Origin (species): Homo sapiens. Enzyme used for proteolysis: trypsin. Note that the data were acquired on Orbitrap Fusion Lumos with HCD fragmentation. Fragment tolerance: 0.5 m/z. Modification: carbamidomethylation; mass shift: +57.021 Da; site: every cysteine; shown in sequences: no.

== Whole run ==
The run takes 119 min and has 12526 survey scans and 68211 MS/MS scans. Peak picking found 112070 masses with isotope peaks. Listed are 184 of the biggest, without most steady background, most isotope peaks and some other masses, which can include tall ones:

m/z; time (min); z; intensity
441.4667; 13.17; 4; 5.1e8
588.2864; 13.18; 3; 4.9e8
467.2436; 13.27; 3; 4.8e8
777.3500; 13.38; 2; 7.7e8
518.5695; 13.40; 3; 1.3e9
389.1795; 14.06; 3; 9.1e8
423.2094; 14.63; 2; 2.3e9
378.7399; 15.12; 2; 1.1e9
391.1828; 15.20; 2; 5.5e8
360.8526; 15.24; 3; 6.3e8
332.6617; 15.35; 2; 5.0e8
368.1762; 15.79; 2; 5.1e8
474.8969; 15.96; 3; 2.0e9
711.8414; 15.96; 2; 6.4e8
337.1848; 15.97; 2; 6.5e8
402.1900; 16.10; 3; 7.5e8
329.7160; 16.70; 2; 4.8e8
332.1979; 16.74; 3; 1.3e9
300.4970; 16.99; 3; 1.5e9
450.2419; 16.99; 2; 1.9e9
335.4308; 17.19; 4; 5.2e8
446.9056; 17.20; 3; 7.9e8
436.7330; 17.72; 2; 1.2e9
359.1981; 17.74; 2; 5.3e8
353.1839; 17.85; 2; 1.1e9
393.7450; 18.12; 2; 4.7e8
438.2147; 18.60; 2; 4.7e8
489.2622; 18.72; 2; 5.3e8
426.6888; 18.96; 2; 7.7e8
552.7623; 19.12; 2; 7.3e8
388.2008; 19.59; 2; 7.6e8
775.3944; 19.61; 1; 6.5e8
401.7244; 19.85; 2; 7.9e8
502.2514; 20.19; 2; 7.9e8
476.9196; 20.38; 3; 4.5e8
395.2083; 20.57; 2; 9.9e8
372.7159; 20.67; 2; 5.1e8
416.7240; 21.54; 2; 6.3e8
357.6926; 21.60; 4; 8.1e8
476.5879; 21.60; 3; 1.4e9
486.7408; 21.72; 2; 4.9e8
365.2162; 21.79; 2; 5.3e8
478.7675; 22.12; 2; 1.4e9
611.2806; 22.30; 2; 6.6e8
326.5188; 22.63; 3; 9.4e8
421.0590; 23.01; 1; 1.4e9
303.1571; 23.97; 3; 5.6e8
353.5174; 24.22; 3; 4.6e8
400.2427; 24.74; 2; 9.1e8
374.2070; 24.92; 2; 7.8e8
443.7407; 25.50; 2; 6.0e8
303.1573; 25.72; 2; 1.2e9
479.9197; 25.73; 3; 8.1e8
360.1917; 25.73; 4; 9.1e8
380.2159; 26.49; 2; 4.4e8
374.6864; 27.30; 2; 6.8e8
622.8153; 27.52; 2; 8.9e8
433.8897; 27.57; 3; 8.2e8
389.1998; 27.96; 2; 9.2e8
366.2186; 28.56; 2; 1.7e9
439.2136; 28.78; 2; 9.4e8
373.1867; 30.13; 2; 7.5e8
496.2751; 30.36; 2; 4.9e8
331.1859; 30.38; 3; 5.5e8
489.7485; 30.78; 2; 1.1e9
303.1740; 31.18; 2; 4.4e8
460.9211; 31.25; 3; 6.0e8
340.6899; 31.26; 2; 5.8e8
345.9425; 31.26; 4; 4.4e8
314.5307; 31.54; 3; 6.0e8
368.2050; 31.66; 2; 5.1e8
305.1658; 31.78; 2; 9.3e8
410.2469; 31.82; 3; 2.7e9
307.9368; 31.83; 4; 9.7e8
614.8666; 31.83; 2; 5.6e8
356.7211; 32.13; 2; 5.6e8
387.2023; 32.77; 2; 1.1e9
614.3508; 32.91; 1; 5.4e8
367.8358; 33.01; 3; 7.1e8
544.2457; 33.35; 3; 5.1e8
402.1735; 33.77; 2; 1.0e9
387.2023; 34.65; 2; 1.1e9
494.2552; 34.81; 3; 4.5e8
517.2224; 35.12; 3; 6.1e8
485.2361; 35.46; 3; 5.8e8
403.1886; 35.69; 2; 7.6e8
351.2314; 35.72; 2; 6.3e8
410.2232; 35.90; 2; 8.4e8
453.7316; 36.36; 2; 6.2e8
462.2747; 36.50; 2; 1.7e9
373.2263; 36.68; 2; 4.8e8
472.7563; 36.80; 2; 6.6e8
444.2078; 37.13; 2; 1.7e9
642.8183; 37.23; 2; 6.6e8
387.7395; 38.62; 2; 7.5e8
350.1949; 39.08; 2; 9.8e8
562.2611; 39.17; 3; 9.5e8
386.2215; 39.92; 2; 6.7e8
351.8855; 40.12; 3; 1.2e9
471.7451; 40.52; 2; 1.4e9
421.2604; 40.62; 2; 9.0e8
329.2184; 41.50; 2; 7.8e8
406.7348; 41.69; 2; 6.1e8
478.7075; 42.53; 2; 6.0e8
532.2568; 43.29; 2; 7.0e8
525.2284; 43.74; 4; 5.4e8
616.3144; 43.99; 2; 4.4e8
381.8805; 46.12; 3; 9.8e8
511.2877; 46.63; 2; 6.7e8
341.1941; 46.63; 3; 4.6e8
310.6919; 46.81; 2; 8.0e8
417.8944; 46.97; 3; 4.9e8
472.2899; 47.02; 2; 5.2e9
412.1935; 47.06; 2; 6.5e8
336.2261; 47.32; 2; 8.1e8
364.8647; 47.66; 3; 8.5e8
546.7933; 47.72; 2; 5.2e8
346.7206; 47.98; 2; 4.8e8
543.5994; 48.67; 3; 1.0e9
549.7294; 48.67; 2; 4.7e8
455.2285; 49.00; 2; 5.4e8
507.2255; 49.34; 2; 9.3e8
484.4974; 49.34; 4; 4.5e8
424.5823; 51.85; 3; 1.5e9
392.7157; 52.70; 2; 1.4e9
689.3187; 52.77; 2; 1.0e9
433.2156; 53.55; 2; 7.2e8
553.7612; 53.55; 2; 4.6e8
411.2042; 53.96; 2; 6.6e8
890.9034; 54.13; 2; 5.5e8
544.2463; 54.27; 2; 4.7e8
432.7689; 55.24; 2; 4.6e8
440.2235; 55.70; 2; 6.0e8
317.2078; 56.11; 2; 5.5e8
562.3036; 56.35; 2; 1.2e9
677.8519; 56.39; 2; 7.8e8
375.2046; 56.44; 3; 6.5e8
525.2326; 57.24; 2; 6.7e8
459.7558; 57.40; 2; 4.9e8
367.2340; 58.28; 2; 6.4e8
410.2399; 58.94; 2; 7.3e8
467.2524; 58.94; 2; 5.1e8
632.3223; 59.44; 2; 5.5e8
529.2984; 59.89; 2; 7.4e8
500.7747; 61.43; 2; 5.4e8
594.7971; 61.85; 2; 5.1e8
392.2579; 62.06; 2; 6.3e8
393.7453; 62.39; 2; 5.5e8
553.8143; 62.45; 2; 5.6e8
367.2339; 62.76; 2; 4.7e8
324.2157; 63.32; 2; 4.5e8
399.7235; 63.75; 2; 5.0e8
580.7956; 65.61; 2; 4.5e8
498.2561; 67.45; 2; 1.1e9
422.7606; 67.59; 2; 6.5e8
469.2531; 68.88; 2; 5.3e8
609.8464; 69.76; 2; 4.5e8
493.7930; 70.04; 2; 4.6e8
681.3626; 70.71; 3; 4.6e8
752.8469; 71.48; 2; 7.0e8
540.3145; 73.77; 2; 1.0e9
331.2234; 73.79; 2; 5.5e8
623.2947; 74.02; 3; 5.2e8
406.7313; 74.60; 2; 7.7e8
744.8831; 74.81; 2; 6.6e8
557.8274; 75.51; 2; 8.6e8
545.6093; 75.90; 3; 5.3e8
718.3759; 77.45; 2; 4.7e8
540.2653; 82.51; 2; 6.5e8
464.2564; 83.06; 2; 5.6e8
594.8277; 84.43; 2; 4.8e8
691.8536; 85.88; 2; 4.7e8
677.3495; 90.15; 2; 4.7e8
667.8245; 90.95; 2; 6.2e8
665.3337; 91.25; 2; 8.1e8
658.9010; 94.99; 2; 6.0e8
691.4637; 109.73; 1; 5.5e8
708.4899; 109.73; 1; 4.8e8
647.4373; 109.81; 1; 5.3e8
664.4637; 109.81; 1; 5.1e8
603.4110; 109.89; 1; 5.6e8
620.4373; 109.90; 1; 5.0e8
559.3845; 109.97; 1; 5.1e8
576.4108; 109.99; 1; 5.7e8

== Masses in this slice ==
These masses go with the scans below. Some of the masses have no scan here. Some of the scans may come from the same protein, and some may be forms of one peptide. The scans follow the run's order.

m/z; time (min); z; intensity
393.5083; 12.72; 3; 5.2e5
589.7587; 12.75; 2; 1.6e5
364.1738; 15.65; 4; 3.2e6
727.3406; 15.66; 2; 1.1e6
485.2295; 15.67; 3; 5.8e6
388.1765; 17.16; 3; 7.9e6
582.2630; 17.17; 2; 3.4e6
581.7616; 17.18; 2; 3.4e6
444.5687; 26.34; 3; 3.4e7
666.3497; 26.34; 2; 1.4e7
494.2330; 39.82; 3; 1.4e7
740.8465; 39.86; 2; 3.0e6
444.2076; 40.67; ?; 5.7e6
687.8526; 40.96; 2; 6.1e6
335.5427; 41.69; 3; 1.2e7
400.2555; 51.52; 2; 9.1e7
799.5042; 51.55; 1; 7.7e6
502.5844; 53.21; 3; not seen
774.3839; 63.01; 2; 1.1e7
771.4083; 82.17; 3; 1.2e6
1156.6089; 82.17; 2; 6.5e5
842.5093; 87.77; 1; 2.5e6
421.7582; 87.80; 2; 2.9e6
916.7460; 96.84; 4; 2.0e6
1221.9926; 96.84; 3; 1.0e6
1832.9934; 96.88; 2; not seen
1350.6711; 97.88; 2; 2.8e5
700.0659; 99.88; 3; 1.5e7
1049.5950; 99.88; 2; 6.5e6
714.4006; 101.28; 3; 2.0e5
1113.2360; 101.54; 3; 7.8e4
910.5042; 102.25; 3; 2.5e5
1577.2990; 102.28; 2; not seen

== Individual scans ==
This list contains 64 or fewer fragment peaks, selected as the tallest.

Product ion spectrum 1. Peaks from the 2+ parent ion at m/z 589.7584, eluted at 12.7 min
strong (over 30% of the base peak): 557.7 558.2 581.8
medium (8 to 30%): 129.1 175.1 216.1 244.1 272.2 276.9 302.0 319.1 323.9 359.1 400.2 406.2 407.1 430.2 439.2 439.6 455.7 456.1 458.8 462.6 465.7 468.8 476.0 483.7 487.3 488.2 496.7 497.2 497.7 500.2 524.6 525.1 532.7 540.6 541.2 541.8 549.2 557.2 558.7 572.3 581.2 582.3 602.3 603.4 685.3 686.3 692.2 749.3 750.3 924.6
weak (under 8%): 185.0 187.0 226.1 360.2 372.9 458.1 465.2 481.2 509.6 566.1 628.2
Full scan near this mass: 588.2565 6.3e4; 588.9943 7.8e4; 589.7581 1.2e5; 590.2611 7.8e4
Leading candidate: GEDKM[Oxidation]DGAPSR
P(correct): 0.99
Source protein: Polypyrimidine tract-binding protein 2 (PTBP2, Q9UKA9)
Marked peaks:
749.3  y7
487.3  y5
602.3  y6
244.1  y5++ or y2-H2O
359.1  y3
439.2  y8++
302.0  b3
692.2  b6
175.1  y1
430.2  b4 or y4
187.0  b2

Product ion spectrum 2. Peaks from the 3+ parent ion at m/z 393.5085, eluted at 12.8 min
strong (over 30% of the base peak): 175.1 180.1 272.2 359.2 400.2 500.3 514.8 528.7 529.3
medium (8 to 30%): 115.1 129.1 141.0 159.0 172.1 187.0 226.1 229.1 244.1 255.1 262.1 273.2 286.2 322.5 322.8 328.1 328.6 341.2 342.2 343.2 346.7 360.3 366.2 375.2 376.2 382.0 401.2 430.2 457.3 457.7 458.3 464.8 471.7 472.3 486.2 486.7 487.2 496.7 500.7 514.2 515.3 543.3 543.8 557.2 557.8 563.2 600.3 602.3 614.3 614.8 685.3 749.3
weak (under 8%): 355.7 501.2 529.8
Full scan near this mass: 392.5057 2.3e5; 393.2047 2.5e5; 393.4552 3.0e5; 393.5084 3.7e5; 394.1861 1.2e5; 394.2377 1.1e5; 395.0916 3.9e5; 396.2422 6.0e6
Same neutral mass as scan 1, in a different charge state and at about the same time. The peaks in common include that scan's b2, y1, y3 and y6.
Leading candidate: GEDKM[Oxidation]DGAPSR
P(correct): 0.99
Source protein: Polypyrimidine tract-binding protein 2 (PTBP2, Q9UKA9)
Marked peaks:
359.2  y3
175.1  y1
180.1  y3++
159.0  a2
360.3  y3 M+1
262.1  y2
749.3  y7 or b7
430.2  y4 or b4
187.0  b2
341.2  y3-H2O
244.1  y5++ or y2-H2O
602.3  y6
375.2  b7++ or y7++
346.7  b6++
496.7  y9++

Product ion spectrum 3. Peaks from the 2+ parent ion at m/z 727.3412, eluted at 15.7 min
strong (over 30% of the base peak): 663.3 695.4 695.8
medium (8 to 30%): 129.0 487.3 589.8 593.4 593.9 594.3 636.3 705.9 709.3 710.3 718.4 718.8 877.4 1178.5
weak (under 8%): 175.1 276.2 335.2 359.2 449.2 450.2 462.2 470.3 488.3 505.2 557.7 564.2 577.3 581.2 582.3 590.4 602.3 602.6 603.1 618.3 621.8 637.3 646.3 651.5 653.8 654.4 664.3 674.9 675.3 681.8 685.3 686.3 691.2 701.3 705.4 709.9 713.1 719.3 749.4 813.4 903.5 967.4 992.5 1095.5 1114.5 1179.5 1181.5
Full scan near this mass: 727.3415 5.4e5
Compared with scan 2, the neutral mass is about 275.16 Da heavier. The peaks in common include scan 2's y1, y3 and y6. Shifted by that mass: scan 2's b2 to 462.2 (b4 here).
Leading candidate: FKGEDKM[Oxidation]DGAPSR
P(correct): 0.99
Source protein: Polypyrimidine tract-binding protein 2 (PTBP2, Q9UKA9)
Marked peaks:
718.4  precursor-H2O++
1178.5  y11
487.3  y5
589.8  y11++
877.4  y8
577.3  b5
967.4  b8
705.4  b6
359.2  y3
653.8  y12++
1179.5  y11 M+1
276.2  b2
1095.5  b10
749.4  y7
992.5  y9
602.3  y6
462.2  b4
488.3  y5 M+1
470.3  y5-NH3
175.1  y1

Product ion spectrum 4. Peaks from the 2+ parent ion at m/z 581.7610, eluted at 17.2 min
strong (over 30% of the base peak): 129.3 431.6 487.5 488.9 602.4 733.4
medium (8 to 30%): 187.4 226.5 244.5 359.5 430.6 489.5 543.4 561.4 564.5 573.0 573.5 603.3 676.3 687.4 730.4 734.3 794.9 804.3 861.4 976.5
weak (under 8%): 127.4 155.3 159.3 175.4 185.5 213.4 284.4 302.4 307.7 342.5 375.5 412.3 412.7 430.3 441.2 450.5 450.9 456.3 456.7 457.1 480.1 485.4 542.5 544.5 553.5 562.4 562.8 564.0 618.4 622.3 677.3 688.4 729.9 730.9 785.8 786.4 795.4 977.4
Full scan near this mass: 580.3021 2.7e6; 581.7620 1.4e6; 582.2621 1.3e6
Compared with scan 1, this peptide measures about 15.99 Da lighter. Shared peaks include scan 1's b2, y3, y5 and y6. Moved by the same mass, divided by the ion's charge: scan 1's b6 to 676.3, y7 to 733.4, y8++ to 431.6.
Leading candidate: GEDKMDGAPSR
P(correct): 0.99
Source protein: Polypyrimidine tract-binding protein 2 (PTBP2, Q9UKA9)
Marked peaks:
733.4  y7
602.4  y6
488.9  y9++
487.5  y5
431.6  y8++
244.5  y5++
573.0  precursor-H2O++
359.5  y3
561.4  b5
734.3  y7 M+1
676.3  b6
976.5  y9
603.3  y6 M+1
187.4  b2
543.4  b5-H2O
804.3  b8
861.4  y8
159.3  a2
786.4  b8-H2O
977.4  y9 M+1
562.4  b5 M+1
553.5  y10++
677.3  b6 M+1

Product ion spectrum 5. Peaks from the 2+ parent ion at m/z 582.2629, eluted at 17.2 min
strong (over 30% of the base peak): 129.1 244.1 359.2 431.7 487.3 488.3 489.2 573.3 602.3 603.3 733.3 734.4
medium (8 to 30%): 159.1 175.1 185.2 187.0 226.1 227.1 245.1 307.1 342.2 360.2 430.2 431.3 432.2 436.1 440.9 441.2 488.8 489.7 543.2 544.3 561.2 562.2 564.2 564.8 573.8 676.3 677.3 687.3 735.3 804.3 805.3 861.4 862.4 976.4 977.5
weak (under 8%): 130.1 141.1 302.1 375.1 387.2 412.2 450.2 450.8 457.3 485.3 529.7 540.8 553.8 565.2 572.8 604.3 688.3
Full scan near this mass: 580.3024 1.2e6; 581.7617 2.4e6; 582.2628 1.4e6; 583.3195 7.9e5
Leading candidate: GEDKMDGAPSR with an M+1 precursor
P(correct): 0.99
Source protein: Polypyrimidine tract-binding protein 2 (PTBP2, Q9UKA9)
Marked peaks:
733.3  y7
602.3  y6
487.3  y5
244.1  y5++
359.2  y3
488.3  y5 M+1
431.3  y8++
488.8  y9++
561.2  b5
187.0  b2
676.3  b6
430.2  b4 or y4
342.2  y3-NH3
175.1  y1
544.3  b5-NH3
543.2  b5-H2O
976.4  y9
360.2  y3 M+1
804.3  b8
159.1  a2
861.4  y8
572.8  precursor-H2O++
302.1  b3

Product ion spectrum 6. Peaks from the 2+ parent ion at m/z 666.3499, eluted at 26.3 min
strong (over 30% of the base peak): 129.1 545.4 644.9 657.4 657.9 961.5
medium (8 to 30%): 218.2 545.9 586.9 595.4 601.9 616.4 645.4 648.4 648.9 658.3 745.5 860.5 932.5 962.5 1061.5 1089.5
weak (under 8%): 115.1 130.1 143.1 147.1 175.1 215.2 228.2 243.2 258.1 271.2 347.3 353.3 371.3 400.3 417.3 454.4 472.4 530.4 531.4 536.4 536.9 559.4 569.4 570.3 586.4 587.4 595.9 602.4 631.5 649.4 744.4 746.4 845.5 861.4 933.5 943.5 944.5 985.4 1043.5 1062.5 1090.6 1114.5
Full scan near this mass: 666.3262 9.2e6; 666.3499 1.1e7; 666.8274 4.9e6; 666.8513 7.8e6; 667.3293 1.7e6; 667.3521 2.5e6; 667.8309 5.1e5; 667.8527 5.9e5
Leading candidate: ELKTDNTLNQR
P(correct): 0.99
Source protein: Polypyrimidine tract-binding protein 2 (PTBP2, Q9UKA9)
Marked peaks:
657.4  precursor-H2O++
961.5  y8
545.4  y9++
860.5  y7
962.5  y8 M+1
745.5  y6
601.9  y10++
1089.5  y9
215.2  a2
417.3  y3
530.4  y4
631.5  y5
587.4  b5
861.4  y7 M+1
943.5  y8-H2O
400.3  y3-NH3
569.4  b5-H2O
454.4  b4-H2O
472.4  b4
371.3  b3
1090.6  y9 M+1
243.2  b2
175.1  y1
559.4  a5
746.4  y6 M+1
353.3  b3-H2O

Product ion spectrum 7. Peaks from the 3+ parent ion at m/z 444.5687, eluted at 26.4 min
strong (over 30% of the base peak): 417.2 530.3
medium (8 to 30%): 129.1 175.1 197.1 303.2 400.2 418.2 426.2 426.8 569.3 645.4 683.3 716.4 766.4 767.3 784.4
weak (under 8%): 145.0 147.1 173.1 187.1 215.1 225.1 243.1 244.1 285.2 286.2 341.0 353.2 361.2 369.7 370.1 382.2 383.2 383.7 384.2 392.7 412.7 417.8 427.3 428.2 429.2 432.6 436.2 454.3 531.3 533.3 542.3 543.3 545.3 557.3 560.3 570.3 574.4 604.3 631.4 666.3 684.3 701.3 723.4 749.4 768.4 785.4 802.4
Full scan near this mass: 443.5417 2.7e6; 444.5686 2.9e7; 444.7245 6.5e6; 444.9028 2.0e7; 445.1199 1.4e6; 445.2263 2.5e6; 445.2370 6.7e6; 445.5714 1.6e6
The same neutral mass as scan 6, in a different charge state and at about the same time. Shared peaks include that scan's b2, y1, y3, y4, y5 and y9++.
Leading candidate: ELKTDNTLNQR
P(correct): 0.99
Source protein: Polypyrimidine tract-binding protein 2 (PTBP2, Q9UKA9)
Marked peaks:
417.2  y3
530.3  y4
400.2  y3-NH3
683.3  b6-H2O
569.3  b5-H2O
303.2  y2
175.1  y1
784.4  b7-H2O
215.1  a2
631.4  y5
531.3  y4 M+1
701.3  b6
454.3  b4-H2O
243.1  b2
802.4  b7
353.2  b3-H2O
545.3  y9++
570.3  b5-H2O M+1

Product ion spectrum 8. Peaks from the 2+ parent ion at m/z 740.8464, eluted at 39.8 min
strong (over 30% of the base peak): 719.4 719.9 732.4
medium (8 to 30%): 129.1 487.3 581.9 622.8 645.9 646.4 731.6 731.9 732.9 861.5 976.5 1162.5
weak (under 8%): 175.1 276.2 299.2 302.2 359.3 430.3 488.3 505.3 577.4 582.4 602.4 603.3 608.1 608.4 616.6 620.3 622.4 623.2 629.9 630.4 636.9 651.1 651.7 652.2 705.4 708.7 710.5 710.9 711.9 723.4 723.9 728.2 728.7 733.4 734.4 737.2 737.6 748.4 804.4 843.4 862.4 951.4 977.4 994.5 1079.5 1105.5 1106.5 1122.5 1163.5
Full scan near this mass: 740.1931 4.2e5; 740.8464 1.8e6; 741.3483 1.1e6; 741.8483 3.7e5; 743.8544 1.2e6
Compared with scan 3, the neutral mass is about 27.01 Da heavier. The peaks in common include that scan's y1 and y5. Shifted by that mass: that scan's b8 to 994.5, b10 to 1122.5.
Leading candidate: [Carbamyl]-FKGEDKMDGAPSR
P(correct): 0.85
Source protein: Polypyrimidine tract-binding protein 2 (PTBP2, Q9UKA9)
Marked peaks:
1162.5  y11
645.9  y12++
487.3  y5
861.5  y8
581.9  y11++
731.9  precursor-H2O++
976.5  y9
1163.5  y11 M+1
994.5  b8
620.3  b5
1122.5  b10
505.3  b4
430.3  y4
175.1  y1
302.2  b2-NH3

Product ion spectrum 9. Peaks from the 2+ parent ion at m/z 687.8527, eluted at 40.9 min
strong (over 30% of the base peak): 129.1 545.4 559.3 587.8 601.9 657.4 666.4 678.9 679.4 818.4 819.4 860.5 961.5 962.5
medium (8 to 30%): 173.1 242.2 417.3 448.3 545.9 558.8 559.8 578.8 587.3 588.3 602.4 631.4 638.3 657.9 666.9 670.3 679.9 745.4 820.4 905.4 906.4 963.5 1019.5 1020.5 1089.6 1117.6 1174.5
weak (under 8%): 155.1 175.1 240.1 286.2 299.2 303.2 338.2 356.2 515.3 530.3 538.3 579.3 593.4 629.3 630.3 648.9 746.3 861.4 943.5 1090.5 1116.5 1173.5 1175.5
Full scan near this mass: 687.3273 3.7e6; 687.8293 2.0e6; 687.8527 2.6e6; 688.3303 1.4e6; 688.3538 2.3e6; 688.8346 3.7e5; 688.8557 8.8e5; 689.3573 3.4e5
Compared with scan 6, the neutral mass is about 43.01 Da heavier. Recurring here: that scan's y4, y5, y6, y7, y8, y9, y9++ and y10++. Shifted by that mass: scan 6's b4 to 515.3, b5 to 630.3.
Leading candidate: [Carbamyl]-ELKTDNTLNQR
P(correct): 0.80
Source protein: Polypyrimidine tract-binding protein 2 (PTBP2, Q9UKA9), if the peptide is right
Marked peaks:
961.5  y8
601.9  y10++
962.5  y8 M+1
545.4  y9++
678.9  precursor-H2O++
860.5  y7
173.1  b1
745.4  y6
1089.6  y9
631.4  y5
417.3  y3
530.3  y4
943.5  y8-H2O
861.4  y7 M+1
175.1  y1
303.2  y2
1090.5  y9 M+1
515.3  b4
746.3  y6 M+1
630.3  b5

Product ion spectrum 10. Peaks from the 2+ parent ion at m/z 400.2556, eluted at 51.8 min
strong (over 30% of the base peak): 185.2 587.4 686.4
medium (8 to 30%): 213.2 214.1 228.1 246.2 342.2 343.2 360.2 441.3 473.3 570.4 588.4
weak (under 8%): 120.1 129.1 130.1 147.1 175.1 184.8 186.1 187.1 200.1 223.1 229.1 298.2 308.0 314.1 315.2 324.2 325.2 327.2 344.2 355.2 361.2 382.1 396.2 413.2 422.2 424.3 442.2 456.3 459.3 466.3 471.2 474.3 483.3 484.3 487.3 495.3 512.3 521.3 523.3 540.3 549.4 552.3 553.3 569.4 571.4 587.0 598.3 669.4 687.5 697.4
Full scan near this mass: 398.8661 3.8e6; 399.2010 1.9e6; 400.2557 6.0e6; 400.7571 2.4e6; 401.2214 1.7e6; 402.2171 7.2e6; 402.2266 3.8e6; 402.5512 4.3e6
Leading candidate: LVNLNVK
P(correct): 0.99
Source protein: Polypyrimidine tract-binding protein 2 (PTBP2, Q9UKA9)
Marked peaks:
587.4  y5
185.2  a2
686.4  y6
228.1  y2-H2O
360.2  y3
342.2  y3-H2O
213.2  b2
570.4  y5-NH3
473.3  y4
588.4  y5 M+1
246.2  y2
687.5  y6 M+1
147.1  y1
327.2  b3
129.1  y1-H2O
456.3  y4-NH3
571.4  y5-NH3 M+1
669.4  y6-NH3
474.3  y4 M+1
361.2  y3 M+1

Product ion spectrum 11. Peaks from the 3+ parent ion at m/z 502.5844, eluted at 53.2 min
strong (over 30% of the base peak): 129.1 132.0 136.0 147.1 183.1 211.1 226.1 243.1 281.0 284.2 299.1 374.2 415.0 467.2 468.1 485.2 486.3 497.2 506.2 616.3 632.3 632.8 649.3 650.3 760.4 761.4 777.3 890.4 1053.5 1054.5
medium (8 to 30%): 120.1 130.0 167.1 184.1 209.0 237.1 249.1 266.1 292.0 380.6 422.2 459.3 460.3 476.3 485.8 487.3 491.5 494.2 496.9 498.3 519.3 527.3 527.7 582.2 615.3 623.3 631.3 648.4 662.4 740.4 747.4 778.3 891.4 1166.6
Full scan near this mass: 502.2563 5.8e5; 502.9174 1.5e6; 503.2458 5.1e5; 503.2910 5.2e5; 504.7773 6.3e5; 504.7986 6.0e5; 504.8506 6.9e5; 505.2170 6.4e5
Leading candidate: NQPIYIQYSN[Deamidated]HK
P(correct): 0.90
Close rivals: NQPIYIQ[Deamidated]YSNHK [0.05]
The fragments leave the site open.
Source protein: Polypyrimidine tract-binding protein 2 (PTBP2, Q9UKA9)
Marked peaks (best match):
649.3  y5
1053.5  y8
243.1  b2
632.8  y10++
136.0  immonium Y
284.2  y2
226.1  b2-NH3
129.1  y1-H2O
777.3  y6
486.3  y4
650.3  y5 M+1
890.4  y7
616.3  b5
147.1  y1
496.9  precursor-H2O+++
527.3  y8++
891.4  y7 M+1
1166.6  y9
631.3  y5-H2O
266.1  y2-H2O
422.2  y10+++
778.3  y6 M+1
623.3  y10-H2O++

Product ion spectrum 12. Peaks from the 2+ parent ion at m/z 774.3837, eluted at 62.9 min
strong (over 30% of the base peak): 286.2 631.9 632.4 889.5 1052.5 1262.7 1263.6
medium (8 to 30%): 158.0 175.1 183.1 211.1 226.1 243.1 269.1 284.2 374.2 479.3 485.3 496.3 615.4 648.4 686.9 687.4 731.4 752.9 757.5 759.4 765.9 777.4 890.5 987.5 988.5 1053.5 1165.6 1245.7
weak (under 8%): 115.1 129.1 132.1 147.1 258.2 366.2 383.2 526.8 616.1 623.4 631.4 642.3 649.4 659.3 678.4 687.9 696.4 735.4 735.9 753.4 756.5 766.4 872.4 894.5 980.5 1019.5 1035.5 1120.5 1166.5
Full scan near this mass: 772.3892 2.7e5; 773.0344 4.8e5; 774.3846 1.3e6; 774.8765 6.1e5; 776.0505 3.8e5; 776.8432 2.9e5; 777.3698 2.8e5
Against scan 11, this peptide measures about 42.02 Da heavier. Shared peaks include that scan's y1, y2 and y8++.
Leading candidate: [Carbamyl]-NQPIYIQYSNHK
P(correct): 0.70
Source protein: Polypyrimidine tract-binding protein 2 (PTBP2, Q9UKA9), if the peptide is right
Marked peaks:
1262.7  y10
631.9  y10++
1263.6  y10 M+1
1052.5  y8
286.2  b2
889.5  y7
1053.5  y8 M+1
686.9  y11-H2O++
890.5  y7 M+1
648.4  y5
496.3  b4
269.1  b2-NH3
1165.6  y9
759.4  y6-NH3
1245.7  y10-NH3
485.3  y4
479.3  b4-NH3
284.2  y2
158.0  b1
366.2  b3-NH3
659.3  b5
383.2  b3
1166.5  y9 M+1
258.2  a2
649.4  y5 M+1
147.1  y1
526.8  y8++
642.3  b5-NH3
129.1  y1-H2O

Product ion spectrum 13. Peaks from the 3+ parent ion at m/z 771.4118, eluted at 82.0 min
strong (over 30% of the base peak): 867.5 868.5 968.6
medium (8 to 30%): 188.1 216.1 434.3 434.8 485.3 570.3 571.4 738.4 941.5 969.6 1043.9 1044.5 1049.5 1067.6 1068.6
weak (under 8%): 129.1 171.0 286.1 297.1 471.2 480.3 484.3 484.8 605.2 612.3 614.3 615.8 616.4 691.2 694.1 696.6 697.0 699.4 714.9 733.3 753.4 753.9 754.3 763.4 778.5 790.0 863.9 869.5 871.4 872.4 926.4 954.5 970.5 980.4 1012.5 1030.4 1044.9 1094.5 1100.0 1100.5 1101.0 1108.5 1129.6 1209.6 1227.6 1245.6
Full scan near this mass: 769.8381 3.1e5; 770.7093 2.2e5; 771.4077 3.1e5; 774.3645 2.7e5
Leading candidate: NTPLSGTTVSESAVTPAQSPVLR
P(correct): 0.90
Source protein: Polypyrimidine tract-binding protein 2 (PTBP2, Q9UKA9)
Marked peaks:
867.5  y8
968.6  y9
868.5  y8 M+1
434.3  y8++
969.6  y9 M+1
1067.6  y10
216.1  b2
1068.6  y10 M+1
1049.5  y21++ or y10-H2O
188.1  a2
941.5  b10-NH3
571.4  y5
570.3  b6
484.3  y4
699.4  y6
614.3  b13-H2O++
484.8  y9++
754.3  b8-H2O
1245.6  b13
753.4  y7-NH3
1227.6  b13-H2O
954.5  b20-H2O++

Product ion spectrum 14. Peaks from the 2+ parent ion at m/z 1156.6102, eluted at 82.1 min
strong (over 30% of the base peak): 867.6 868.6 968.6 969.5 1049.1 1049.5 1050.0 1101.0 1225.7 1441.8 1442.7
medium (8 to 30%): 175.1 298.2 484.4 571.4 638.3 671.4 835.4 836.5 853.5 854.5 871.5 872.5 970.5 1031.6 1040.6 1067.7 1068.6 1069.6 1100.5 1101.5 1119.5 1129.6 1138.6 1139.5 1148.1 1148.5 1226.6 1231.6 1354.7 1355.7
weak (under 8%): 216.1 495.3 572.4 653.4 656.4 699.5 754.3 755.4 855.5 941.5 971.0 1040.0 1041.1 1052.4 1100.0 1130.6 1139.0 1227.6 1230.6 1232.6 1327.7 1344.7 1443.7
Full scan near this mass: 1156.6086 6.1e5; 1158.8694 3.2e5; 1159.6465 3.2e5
Same neutral mass as scan 13, at another charge and at about the same time. The peaks in common include that scan's b2, y4, y5, y6, y8, y9 and y10.
Leading candidate: NTPLSGTTVSESAVTPAQSPVLR
P(correct): 0.99
Source protein: Polypyrimidine tract-binding protein 2 (PTBP2, Q9UKA9)
Marked peaks:
867.6  y8
1049.5  y21++
968.6  y9
868.6  y8 M+1
969.5  y9 M+1
1225.7  y12
1442.7  y14 M+1
1441.8  y14
1226.6  y12 M+1
1067.7  y10
1068.6  y10 M+1
853.5  b9-H2O
1138.6  y11
571.4  y5
484.4  y4
871.5  b9
1354.7  y13
1355.7  y13 M+1
175.1  y1
671.4  b7
1344.7  b14
216.1  b2
495.3  b5-H2O
653.4  b7-H2O
755.4  b8-NH3
1327.7  b14-NH3
699.5  y6
941.5  b10-NH3
1040.0  y21-H2O++
754.3  b8-H2O
572.4  y5 M+1

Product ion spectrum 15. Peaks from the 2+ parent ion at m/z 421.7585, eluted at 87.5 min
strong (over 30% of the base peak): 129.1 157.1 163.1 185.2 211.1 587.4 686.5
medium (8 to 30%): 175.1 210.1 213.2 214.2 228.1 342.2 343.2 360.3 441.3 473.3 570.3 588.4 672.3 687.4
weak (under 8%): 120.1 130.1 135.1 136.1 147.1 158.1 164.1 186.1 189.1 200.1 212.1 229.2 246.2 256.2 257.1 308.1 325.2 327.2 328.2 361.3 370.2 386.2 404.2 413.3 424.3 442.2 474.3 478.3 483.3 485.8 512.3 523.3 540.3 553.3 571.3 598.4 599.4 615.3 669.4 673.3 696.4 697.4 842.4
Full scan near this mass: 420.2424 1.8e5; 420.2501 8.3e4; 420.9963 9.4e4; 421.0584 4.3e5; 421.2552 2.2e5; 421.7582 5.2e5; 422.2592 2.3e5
Compared with scan 10, the neutral mass is about 43.01 Da heavier. Recurring here: that scan's y1, y2, y3, y4, y5 and y6. Moved by the same mass: that scan's b2 to 256.2, b3 to 370.2.
Leading candidate: [Carbamyl]-LVNLNVK
P(correct): 0.90
Source protein: Polypyrimidine tract-binding protein 2 (PTBP2, Q9UKA9)
Marked peaks:
587.4  y5
686.5  y6
129.1  a1
157.1  b1
588.4  y5 M+1
687.4  y6 M+1
360.3  y3
473.3  y4
228.1  a2 or y2-H2O
570.3  y5-NH3
342.2  a3 or y3-H2O
246.2  y2
147.1  y1
256.2  b2
571.3  y5-NH3 M+1
696.4  b6
361.3  y3 M+1
370.2  b3
483.3  b4
474.3  y4 M+1

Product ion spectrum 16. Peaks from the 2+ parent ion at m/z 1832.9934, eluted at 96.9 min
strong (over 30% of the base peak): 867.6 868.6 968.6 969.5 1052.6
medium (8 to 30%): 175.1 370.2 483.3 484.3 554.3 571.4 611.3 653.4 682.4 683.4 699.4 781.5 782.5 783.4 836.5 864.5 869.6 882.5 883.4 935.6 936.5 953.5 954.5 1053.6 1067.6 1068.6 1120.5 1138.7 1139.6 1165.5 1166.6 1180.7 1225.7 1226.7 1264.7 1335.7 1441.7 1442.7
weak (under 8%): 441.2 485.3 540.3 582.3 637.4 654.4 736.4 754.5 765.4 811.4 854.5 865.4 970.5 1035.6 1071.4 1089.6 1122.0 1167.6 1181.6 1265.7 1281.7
Leading candidate: AQAVLQAVTAVQTANTPLSGTTVSESAVTPAQSPVLR with an M+1 precursor
P(correct): 0.85
Source protein: Polypyrimidine tract-binding protein 2 (PTBP2, Q9UKA9)
Marked peaks:
867.6  y8
968.6  y9
969.5  y9 M+1
868.6  y8 M+1
1052.6  b11
781.5  b8
484.3  y4
935.6  b10-H2O
953.5  b10
682.4  b7
571.4  y5
882.5  b9
1067.6  y10
1053.6  b11 M+1
782.5  b8 M+1
483.3  b5
1225.7  y12
1138.7  y11
1441.7  y14
1442.7  y14 M+1
1264.7  b13-NH3
954.5  b10 M+1
1180.7  b12
1139.6  y11 M+1
611.3  b6
1226.7  y12 M+1
699.4  y6
370.2  b4
175.1  y1
554.3  y5-NH3
864.5  b9-H2O
1068.6  y10 M+1
883.4  b9 M+1
1335.7  b14-NH3
1035.6  b11-NH3
1265.7  b13-NH3 M+1
1281.7  b13
854.5  a9
1181.6  b12 M+1
485.3  y4 M+1

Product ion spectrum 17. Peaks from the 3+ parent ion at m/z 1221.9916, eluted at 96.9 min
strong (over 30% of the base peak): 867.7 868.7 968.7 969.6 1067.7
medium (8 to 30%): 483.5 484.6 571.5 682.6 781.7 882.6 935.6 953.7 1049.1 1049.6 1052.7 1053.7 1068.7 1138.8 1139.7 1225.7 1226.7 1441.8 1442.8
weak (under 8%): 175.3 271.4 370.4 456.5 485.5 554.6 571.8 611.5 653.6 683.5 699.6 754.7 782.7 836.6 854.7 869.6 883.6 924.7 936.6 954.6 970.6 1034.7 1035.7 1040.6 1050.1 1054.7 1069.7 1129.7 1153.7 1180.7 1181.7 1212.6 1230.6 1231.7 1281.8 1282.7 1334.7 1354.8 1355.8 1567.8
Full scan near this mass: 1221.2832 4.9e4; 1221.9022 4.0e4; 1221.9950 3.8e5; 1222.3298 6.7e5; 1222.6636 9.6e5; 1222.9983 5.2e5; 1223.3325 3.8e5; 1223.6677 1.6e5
Against scan 13, this peptide measures about 1351.74 Da heavier. Recurring here: scan 13's y4, y5, y6, y8, y9 and y10. Shifted by that mass: that scan's b2 to 1567.8 (b16 here).
Leading candidate: AQAVLQAVTAVQTANTPLSGTTVSESAVTPAQSPVLR
P(correct): 0.99
Source protein: Polypyrimidine tract-binding protein 2 (PTBP2, Q9UKA9)
Marked peaks:
867.7  y8
968.7  y9
1067.7  y10
868.7  y8 M+1
969.6  y9 M+1
1225.7  y12
1052.7  b11
781.7  b8
1138.8  y11
1068.7  y10 M+1
953.7  b10
935.6  b10-H2O or y19-NH3++
484.6  y4
1441.8  y14
682.6  b7
1226.7  y12 M+1
1053.7  b11 M+1
882.6  b9
1049.1  y21++
1442.8  y14 M+1
571.5  y5
1139.7  y11 M+1
483.5  b5
782.7  b8 M+1
954.6  b10 M+1
1354.8  y13
1281.8  b13
1180.7  b12
611.5  b6
854.7  a9
699.6  y6
1567.8  b16
883.6  b9 M+1
683.5  b7 M+1
485.5  y4 M+1
175.3  y1
1282.7  b13 M+1
1034.7  b11-H2O
554.6  y5-NH3
1181.7  b12 M+1
1355.8  y13 M+1

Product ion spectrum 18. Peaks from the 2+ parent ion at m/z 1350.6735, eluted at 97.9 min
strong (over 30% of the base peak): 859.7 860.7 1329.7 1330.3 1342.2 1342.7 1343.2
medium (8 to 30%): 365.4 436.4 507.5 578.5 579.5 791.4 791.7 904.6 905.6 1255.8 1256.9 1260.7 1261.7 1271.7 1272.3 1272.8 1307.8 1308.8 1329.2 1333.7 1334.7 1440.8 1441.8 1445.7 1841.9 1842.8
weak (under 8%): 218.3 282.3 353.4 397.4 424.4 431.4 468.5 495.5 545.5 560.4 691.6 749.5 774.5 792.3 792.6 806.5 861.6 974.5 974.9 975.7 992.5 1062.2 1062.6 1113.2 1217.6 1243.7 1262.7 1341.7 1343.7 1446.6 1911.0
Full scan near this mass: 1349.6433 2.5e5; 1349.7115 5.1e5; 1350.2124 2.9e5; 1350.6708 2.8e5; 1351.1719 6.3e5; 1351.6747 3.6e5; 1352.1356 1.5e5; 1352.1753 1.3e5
Leading candidate: [Carbamyl]-DYTRPDLPSGDGQPALDPAIAAAFAK
P(correct): 0.80
Source protein: Polypyrimidine tract-binding protein 2 (PTBP2, Q9UKA9), if the peptide is right
Marked peaks:
859.7  y9
860.7  y9 M+1
1260.7  b11
1261.7  b11 M+1
904.6  b7
579.5  b4
1842.8  b17 M+1
578.5  y6
791.4  b6
1440.8  y15
365.4  y3
1441.8  y15 M+1
1841.9  b17
436.4  y4
507.5  y5
1255.8  y13
1445.7  b13
1271.7  y25++
1256.9  y13 M+1
905.6  b7 M+1
1446.6  b13 M+1
218.3  y2
1341.7  precursor-H2O++
560.4  y6-H2O
691.6  y7
974.9  y10
1911.0  a18
1243.7  b11-NH3
774.5  b6-NH3

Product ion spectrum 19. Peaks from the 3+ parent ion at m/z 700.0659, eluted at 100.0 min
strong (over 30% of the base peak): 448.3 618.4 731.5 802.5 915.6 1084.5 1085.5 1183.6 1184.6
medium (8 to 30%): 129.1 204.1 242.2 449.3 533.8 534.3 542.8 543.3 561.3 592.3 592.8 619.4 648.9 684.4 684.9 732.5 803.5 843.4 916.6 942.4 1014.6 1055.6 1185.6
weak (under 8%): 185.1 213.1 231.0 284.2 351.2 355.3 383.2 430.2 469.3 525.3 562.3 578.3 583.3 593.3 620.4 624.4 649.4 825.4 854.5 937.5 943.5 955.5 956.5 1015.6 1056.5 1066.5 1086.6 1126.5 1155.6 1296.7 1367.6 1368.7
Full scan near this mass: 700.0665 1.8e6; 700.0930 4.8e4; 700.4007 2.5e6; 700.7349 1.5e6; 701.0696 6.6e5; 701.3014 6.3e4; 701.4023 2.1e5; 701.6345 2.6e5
Leading candidate: KLPGEVTETEVIALGLPFGK
P(correct): 0.99
Source protein: Polypyrimidine tract-binding protein 2 (PTBP2, Q9UKA9)
Marked peaks:
618.4  y6
448.3  y4
802.5  y8
1183.6  b11
1084.5  b10
731.5  y7
1184.6  b11 M+1
1085.5  b10 M+1
915.6  y9
592.3  b11++
803.5  y8 M+1
619.4  y6 M+1
732.5  y7 M+1
561.3  y5
449.3  y4 M+1
129.1  y1-H2O
916.6  y9 M+1
542.8  b10++
648.9  b12++
533.8  b10-H2O++
204.1  y2
684.4  b13++
242.2  b2
1014.6  y10
854.5  b8
430.2  y4-H2O
624.4  b6
955.5  b9
1066.5  b10-H2O
1296.7  b12
1367.6  b13
525.3  b5
937.5  b9-H2O
1368.7  b13 M+1
1015.6  y10 M+1
562.3  y5 M+1
583.3  b11-H2O++
351.2  y3
956.5  b9 M+1

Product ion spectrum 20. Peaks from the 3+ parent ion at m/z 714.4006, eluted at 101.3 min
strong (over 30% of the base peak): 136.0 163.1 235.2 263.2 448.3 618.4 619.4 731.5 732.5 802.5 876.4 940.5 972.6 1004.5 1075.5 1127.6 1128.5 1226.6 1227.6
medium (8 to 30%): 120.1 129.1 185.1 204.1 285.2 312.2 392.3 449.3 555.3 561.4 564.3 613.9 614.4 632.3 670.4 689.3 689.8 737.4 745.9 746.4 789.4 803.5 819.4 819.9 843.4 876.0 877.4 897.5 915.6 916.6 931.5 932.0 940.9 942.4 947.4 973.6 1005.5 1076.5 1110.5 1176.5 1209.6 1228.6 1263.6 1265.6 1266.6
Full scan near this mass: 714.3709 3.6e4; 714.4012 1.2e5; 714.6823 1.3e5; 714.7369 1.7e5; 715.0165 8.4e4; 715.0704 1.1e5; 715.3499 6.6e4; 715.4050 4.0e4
Leading candidate: [Carbamyl]-KLPGEVTETEVIALGLPFGK
P(correct): 0.25
Source protein: Polypyrimidine tract-binding protein 2 (PTBP2, Q9UKA9), if the peptide is right
Marked peaks:
618.4  y6
448.3  y4
1226.6  b11
1127.6  b10
802.5  y8
731.5  y7
1227.6  b11 M+1
1128.5  b10 M+1
619.4  y6 M+1
732.5  y7 M+1
915.6  y9
803.5  y8 M+1
613.9  b11++ or y12-H2O++
561.4  y5
285.2  b2
555.3  b10-H2O++
564.3  b10++
916.6  y9 M+1
670.4  b12++
120.1  immonium F
129.1  y1-H2O
1110.5  b10-NH3
204.1  y2
897.5  b8
1209.6  b11-NH3

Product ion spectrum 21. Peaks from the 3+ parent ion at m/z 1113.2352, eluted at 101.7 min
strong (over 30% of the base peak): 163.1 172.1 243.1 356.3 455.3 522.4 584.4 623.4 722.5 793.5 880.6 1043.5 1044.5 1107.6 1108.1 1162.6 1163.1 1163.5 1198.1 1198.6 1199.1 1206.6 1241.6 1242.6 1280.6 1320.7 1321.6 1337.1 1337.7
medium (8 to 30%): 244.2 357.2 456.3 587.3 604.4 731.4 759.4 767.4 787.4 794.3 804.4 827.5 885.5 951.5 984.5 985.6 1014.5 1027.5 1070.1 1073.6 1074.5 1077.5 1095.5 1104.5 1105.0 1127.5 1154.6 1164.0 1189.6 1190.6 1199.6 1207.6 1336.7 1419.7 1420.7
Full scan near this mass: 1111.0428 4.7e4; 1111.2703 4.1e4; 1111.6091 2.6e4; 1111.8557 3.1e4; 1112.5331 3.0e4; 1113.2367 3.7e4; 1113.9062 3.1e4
Leading candidate: GKNQAFLELATEEAAITMVNYYSAVTPHLR
P(correct): 0.90
Source protein: Polypyrimidine tract-binding protein 2 (PTBP2, Q9UKA9)
Marked peaks:
522.4  y4
1320.7  y11
880.6  y8
1043.5  y9
623.4  y5
1206.6  y10
1321.6  y11 M+1
1107.6  precursor-H2O+++
793.5  y7
1044.5  y9 M+1
722.5  y6
1074.5  y19-NH3++ or y19-H2O++
787.4  b15++
759.4  b7
1419.7  y12
885.5  b17-H2O++
984.5  b9-NH3
1207.6  y10 M+1
1189.6  y10-NH3
587.3  b11++

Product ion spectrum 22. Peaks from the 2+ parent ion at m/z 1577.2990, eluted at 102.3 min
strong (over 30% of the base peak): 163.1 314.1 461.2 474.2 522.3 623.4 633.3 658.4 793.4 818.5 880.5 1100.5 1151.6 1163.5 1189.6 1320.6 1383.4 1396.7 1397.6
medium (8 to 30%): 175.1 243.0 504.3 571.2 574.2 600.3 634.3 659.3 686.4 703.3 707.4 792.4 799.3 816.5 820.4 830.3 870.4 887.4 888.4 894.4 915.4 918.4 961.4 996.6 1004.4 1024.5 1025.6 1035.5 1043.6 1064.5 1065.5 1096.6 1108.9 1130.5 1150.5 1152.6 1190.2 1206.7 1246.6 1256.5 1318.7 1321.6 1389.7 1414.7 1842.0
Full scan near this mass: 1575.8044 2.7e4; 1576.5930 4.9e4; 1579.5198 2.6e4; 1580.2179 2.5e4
Leading candidate: NQAFLELATEEAAITMVNYYSAVTPHLR with an M+1 precursor
P(correct): 0.98
Source protein: Polypyrimidine tract-binding protein 2 (PTBP2, Q9UKA9)
Marked peaks:
522.3  y4
623.4  y5
793.4  y7
314.1  b3
461.2  b4
1189.6  y10-NH3
1320.6  y11
880.5  y8
1100.5  b10-NH3
816.5  b7
887.4  b8
1246.6  b11
703.3  b6
1206.7  y10
243.0  b2
1025.6  y9-H2O
1043.6  y9
175.1  y1
574.2  b5
686.4  b6-NH3
918.4  y16++
1321.6  y11 M+1
504.3  y4-H2O
870.4  b8-NH3
799.3  b7-NH3

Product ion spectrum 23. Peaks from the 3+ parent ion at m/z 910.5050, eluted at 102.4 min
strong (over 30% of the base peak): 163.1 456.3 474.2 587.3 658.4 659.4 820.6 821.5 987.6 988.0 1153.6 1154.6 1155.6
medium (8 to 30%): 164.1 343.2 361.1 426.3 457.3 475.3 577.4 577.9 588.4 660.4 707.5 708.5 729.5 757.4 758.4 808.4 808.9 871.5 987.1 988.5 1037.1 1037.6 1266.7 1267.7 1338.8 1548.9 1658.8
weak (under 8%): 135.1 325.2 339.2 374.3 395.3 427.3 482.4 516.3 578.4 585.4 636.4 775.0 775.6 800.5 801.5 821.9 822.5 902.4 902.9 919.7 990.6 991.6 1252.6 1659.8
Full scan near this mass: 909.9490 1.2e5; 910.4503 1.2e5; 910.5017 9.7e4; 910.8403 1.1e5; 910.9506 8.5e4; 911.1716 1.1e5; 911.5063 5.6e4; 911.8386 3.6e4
Leading candidate: [Carbamyl]-ETSLLAVPGALSPLAIPNAAAAAAAAAAGR
P(correct): 0.35
Source protein: Polypyrimidine tract-binding protein 2 (PTBP2, Q9UKA9), if the peptide is right
Marked peaks:
1153.6  y14
658.4  y8 or b6
587.3  y7 or b5
456.3  b4-H2O or b9++
474.2  b4
987.1  y23++
343.2  b3-H2O
757.4  b7
577.4  y14++
1037.1  b22++ or y24++
729.5  y9
475.3  b4 M+1
1266.7  y15
361.1  b3
871.5  y11
808.9  y19-H2O++
758.4  b7 M+1
800.5  y10
516.3  y6
374.3  y4

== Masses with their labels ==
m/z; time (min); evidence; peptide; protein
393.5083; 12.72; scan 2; GEDKM[Oxidation]DGAPSR; PTBP2
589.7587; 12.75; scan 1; GEDKM[Oxidation]DGAPSR; PTBP2
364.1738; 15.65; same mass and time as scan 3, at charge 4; FKGEDKM[Oxidation]DGAPSR; PTBP2
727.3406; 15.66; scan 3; FKGEDKM[Oxidation]DGAPSR; PTBP2
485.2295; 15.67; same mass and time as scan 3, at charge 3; FKGEDKM[Oxidation]DGAPSR; PTBP2
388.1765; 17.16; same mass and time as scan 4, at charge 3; GEDKMDGAPSR; PTBP2
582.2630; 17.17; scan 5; GEDKMDGAPSR with an M+1 precursor; PTBP2
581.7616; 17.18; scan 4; GEDKMDGAPSR; PTBP2
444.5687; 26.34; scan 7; ELKTDNTLNQR; PTBP2
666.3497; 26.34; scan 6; ELKTDNTLNQR; PTBP2
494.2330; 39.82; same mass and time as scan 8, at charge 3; [Carbamyl]-FKGEDKMDGAPSR; PTBP2
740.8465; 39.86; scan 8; [Carbamyl]-FKGEDKMDGAPSR; PTBP2
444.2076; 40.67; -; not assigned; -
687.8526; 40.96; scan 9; [Carbamyl]-ELKTDNTLNQR (uncertain); PTBP2, if the peptide is right
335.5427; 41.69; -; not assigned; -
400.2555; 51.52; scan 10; LVNLNVK; PTBP2
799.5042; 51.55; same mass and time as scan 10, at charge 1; LVNLNVK; PTBP2
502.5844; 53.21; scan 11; NQPIYIQYSN[Deamidated]HK (site uncertain); PTBP2
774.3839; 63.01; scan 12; [Carbamyl]-NQPIYIQYSNHK (uncertain); PTBP2, if the peptide is right
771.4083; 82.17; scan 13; NTPLSGTTVSESAVTPAQSPVLR; PTBP2
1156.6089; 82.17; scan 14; NTPLSGTTVSESAVTPAQSPVLR; PTBP2
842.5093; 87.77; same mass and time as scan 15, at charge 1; [Carbamyl]-LVNLNVK; PTBP2
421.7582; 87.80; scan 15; [Carbamyl]-LVNLNVK; PTBP2
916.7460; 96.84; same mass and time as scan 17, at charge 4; AQAVLQAVTAVQTANTPLSGTTVSESAVTPAQSPVLR; PTBP2
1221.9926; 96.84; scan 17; AQAVLQAVTAVQTANTPLSGTTVSESAVTPAQSPVLR; PTBP2
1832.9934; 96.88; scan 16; AQAVLQAVTAVQTANTPLSGTTVSESAVTPAQSPVLR with an M+1 precursor; PTBP2
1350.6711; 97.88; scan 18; [Carbamyl]-DYTRPDLPSGDGQPALDPAIAAAFAK (uncertain); PTBP2, if the peptide is right
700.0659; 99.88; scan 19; KLPGEVTETEVIALGLPFGK; PTBP2
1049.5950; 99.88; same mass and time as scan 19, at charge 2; KLPGEVTETEVIALGLPFGK; PTBP2
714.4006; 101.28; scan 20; [Carbamyl]-KLPGEVTETEVIALGLPFGK (only a guess); PTBP2, if the peptide is right
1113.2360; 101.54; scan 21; GKNQAFLELATEEAAITMVNYYSAVTPHLR; PTBP2
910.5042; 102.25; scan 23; [Carbamyl]-ETSLLAVPGALSPLAIPNAAAAAAAAAAGR (only a guess); PTBP2, if the peptide is right
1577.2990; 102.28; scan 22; NQAFLELATEEAAITMVNYYSAVTPHLR with an M+1 precursor; PTBP2

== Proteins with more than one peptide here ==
- Scans 1, 2, 3, 4, 5, 6, 7, 8, 10, 11, 13, 14, 15, 16, 17, 19, 21 and 22: 10 peptides of Polypyrimidine tract-binding protein 2 (PTBP2, Q9UKA9). These scans cover residues 47-59, 65-84, 93-182 and 257-263 of its 531 residues. Scans 9, 12, 18, 20 and 23 may belong here too.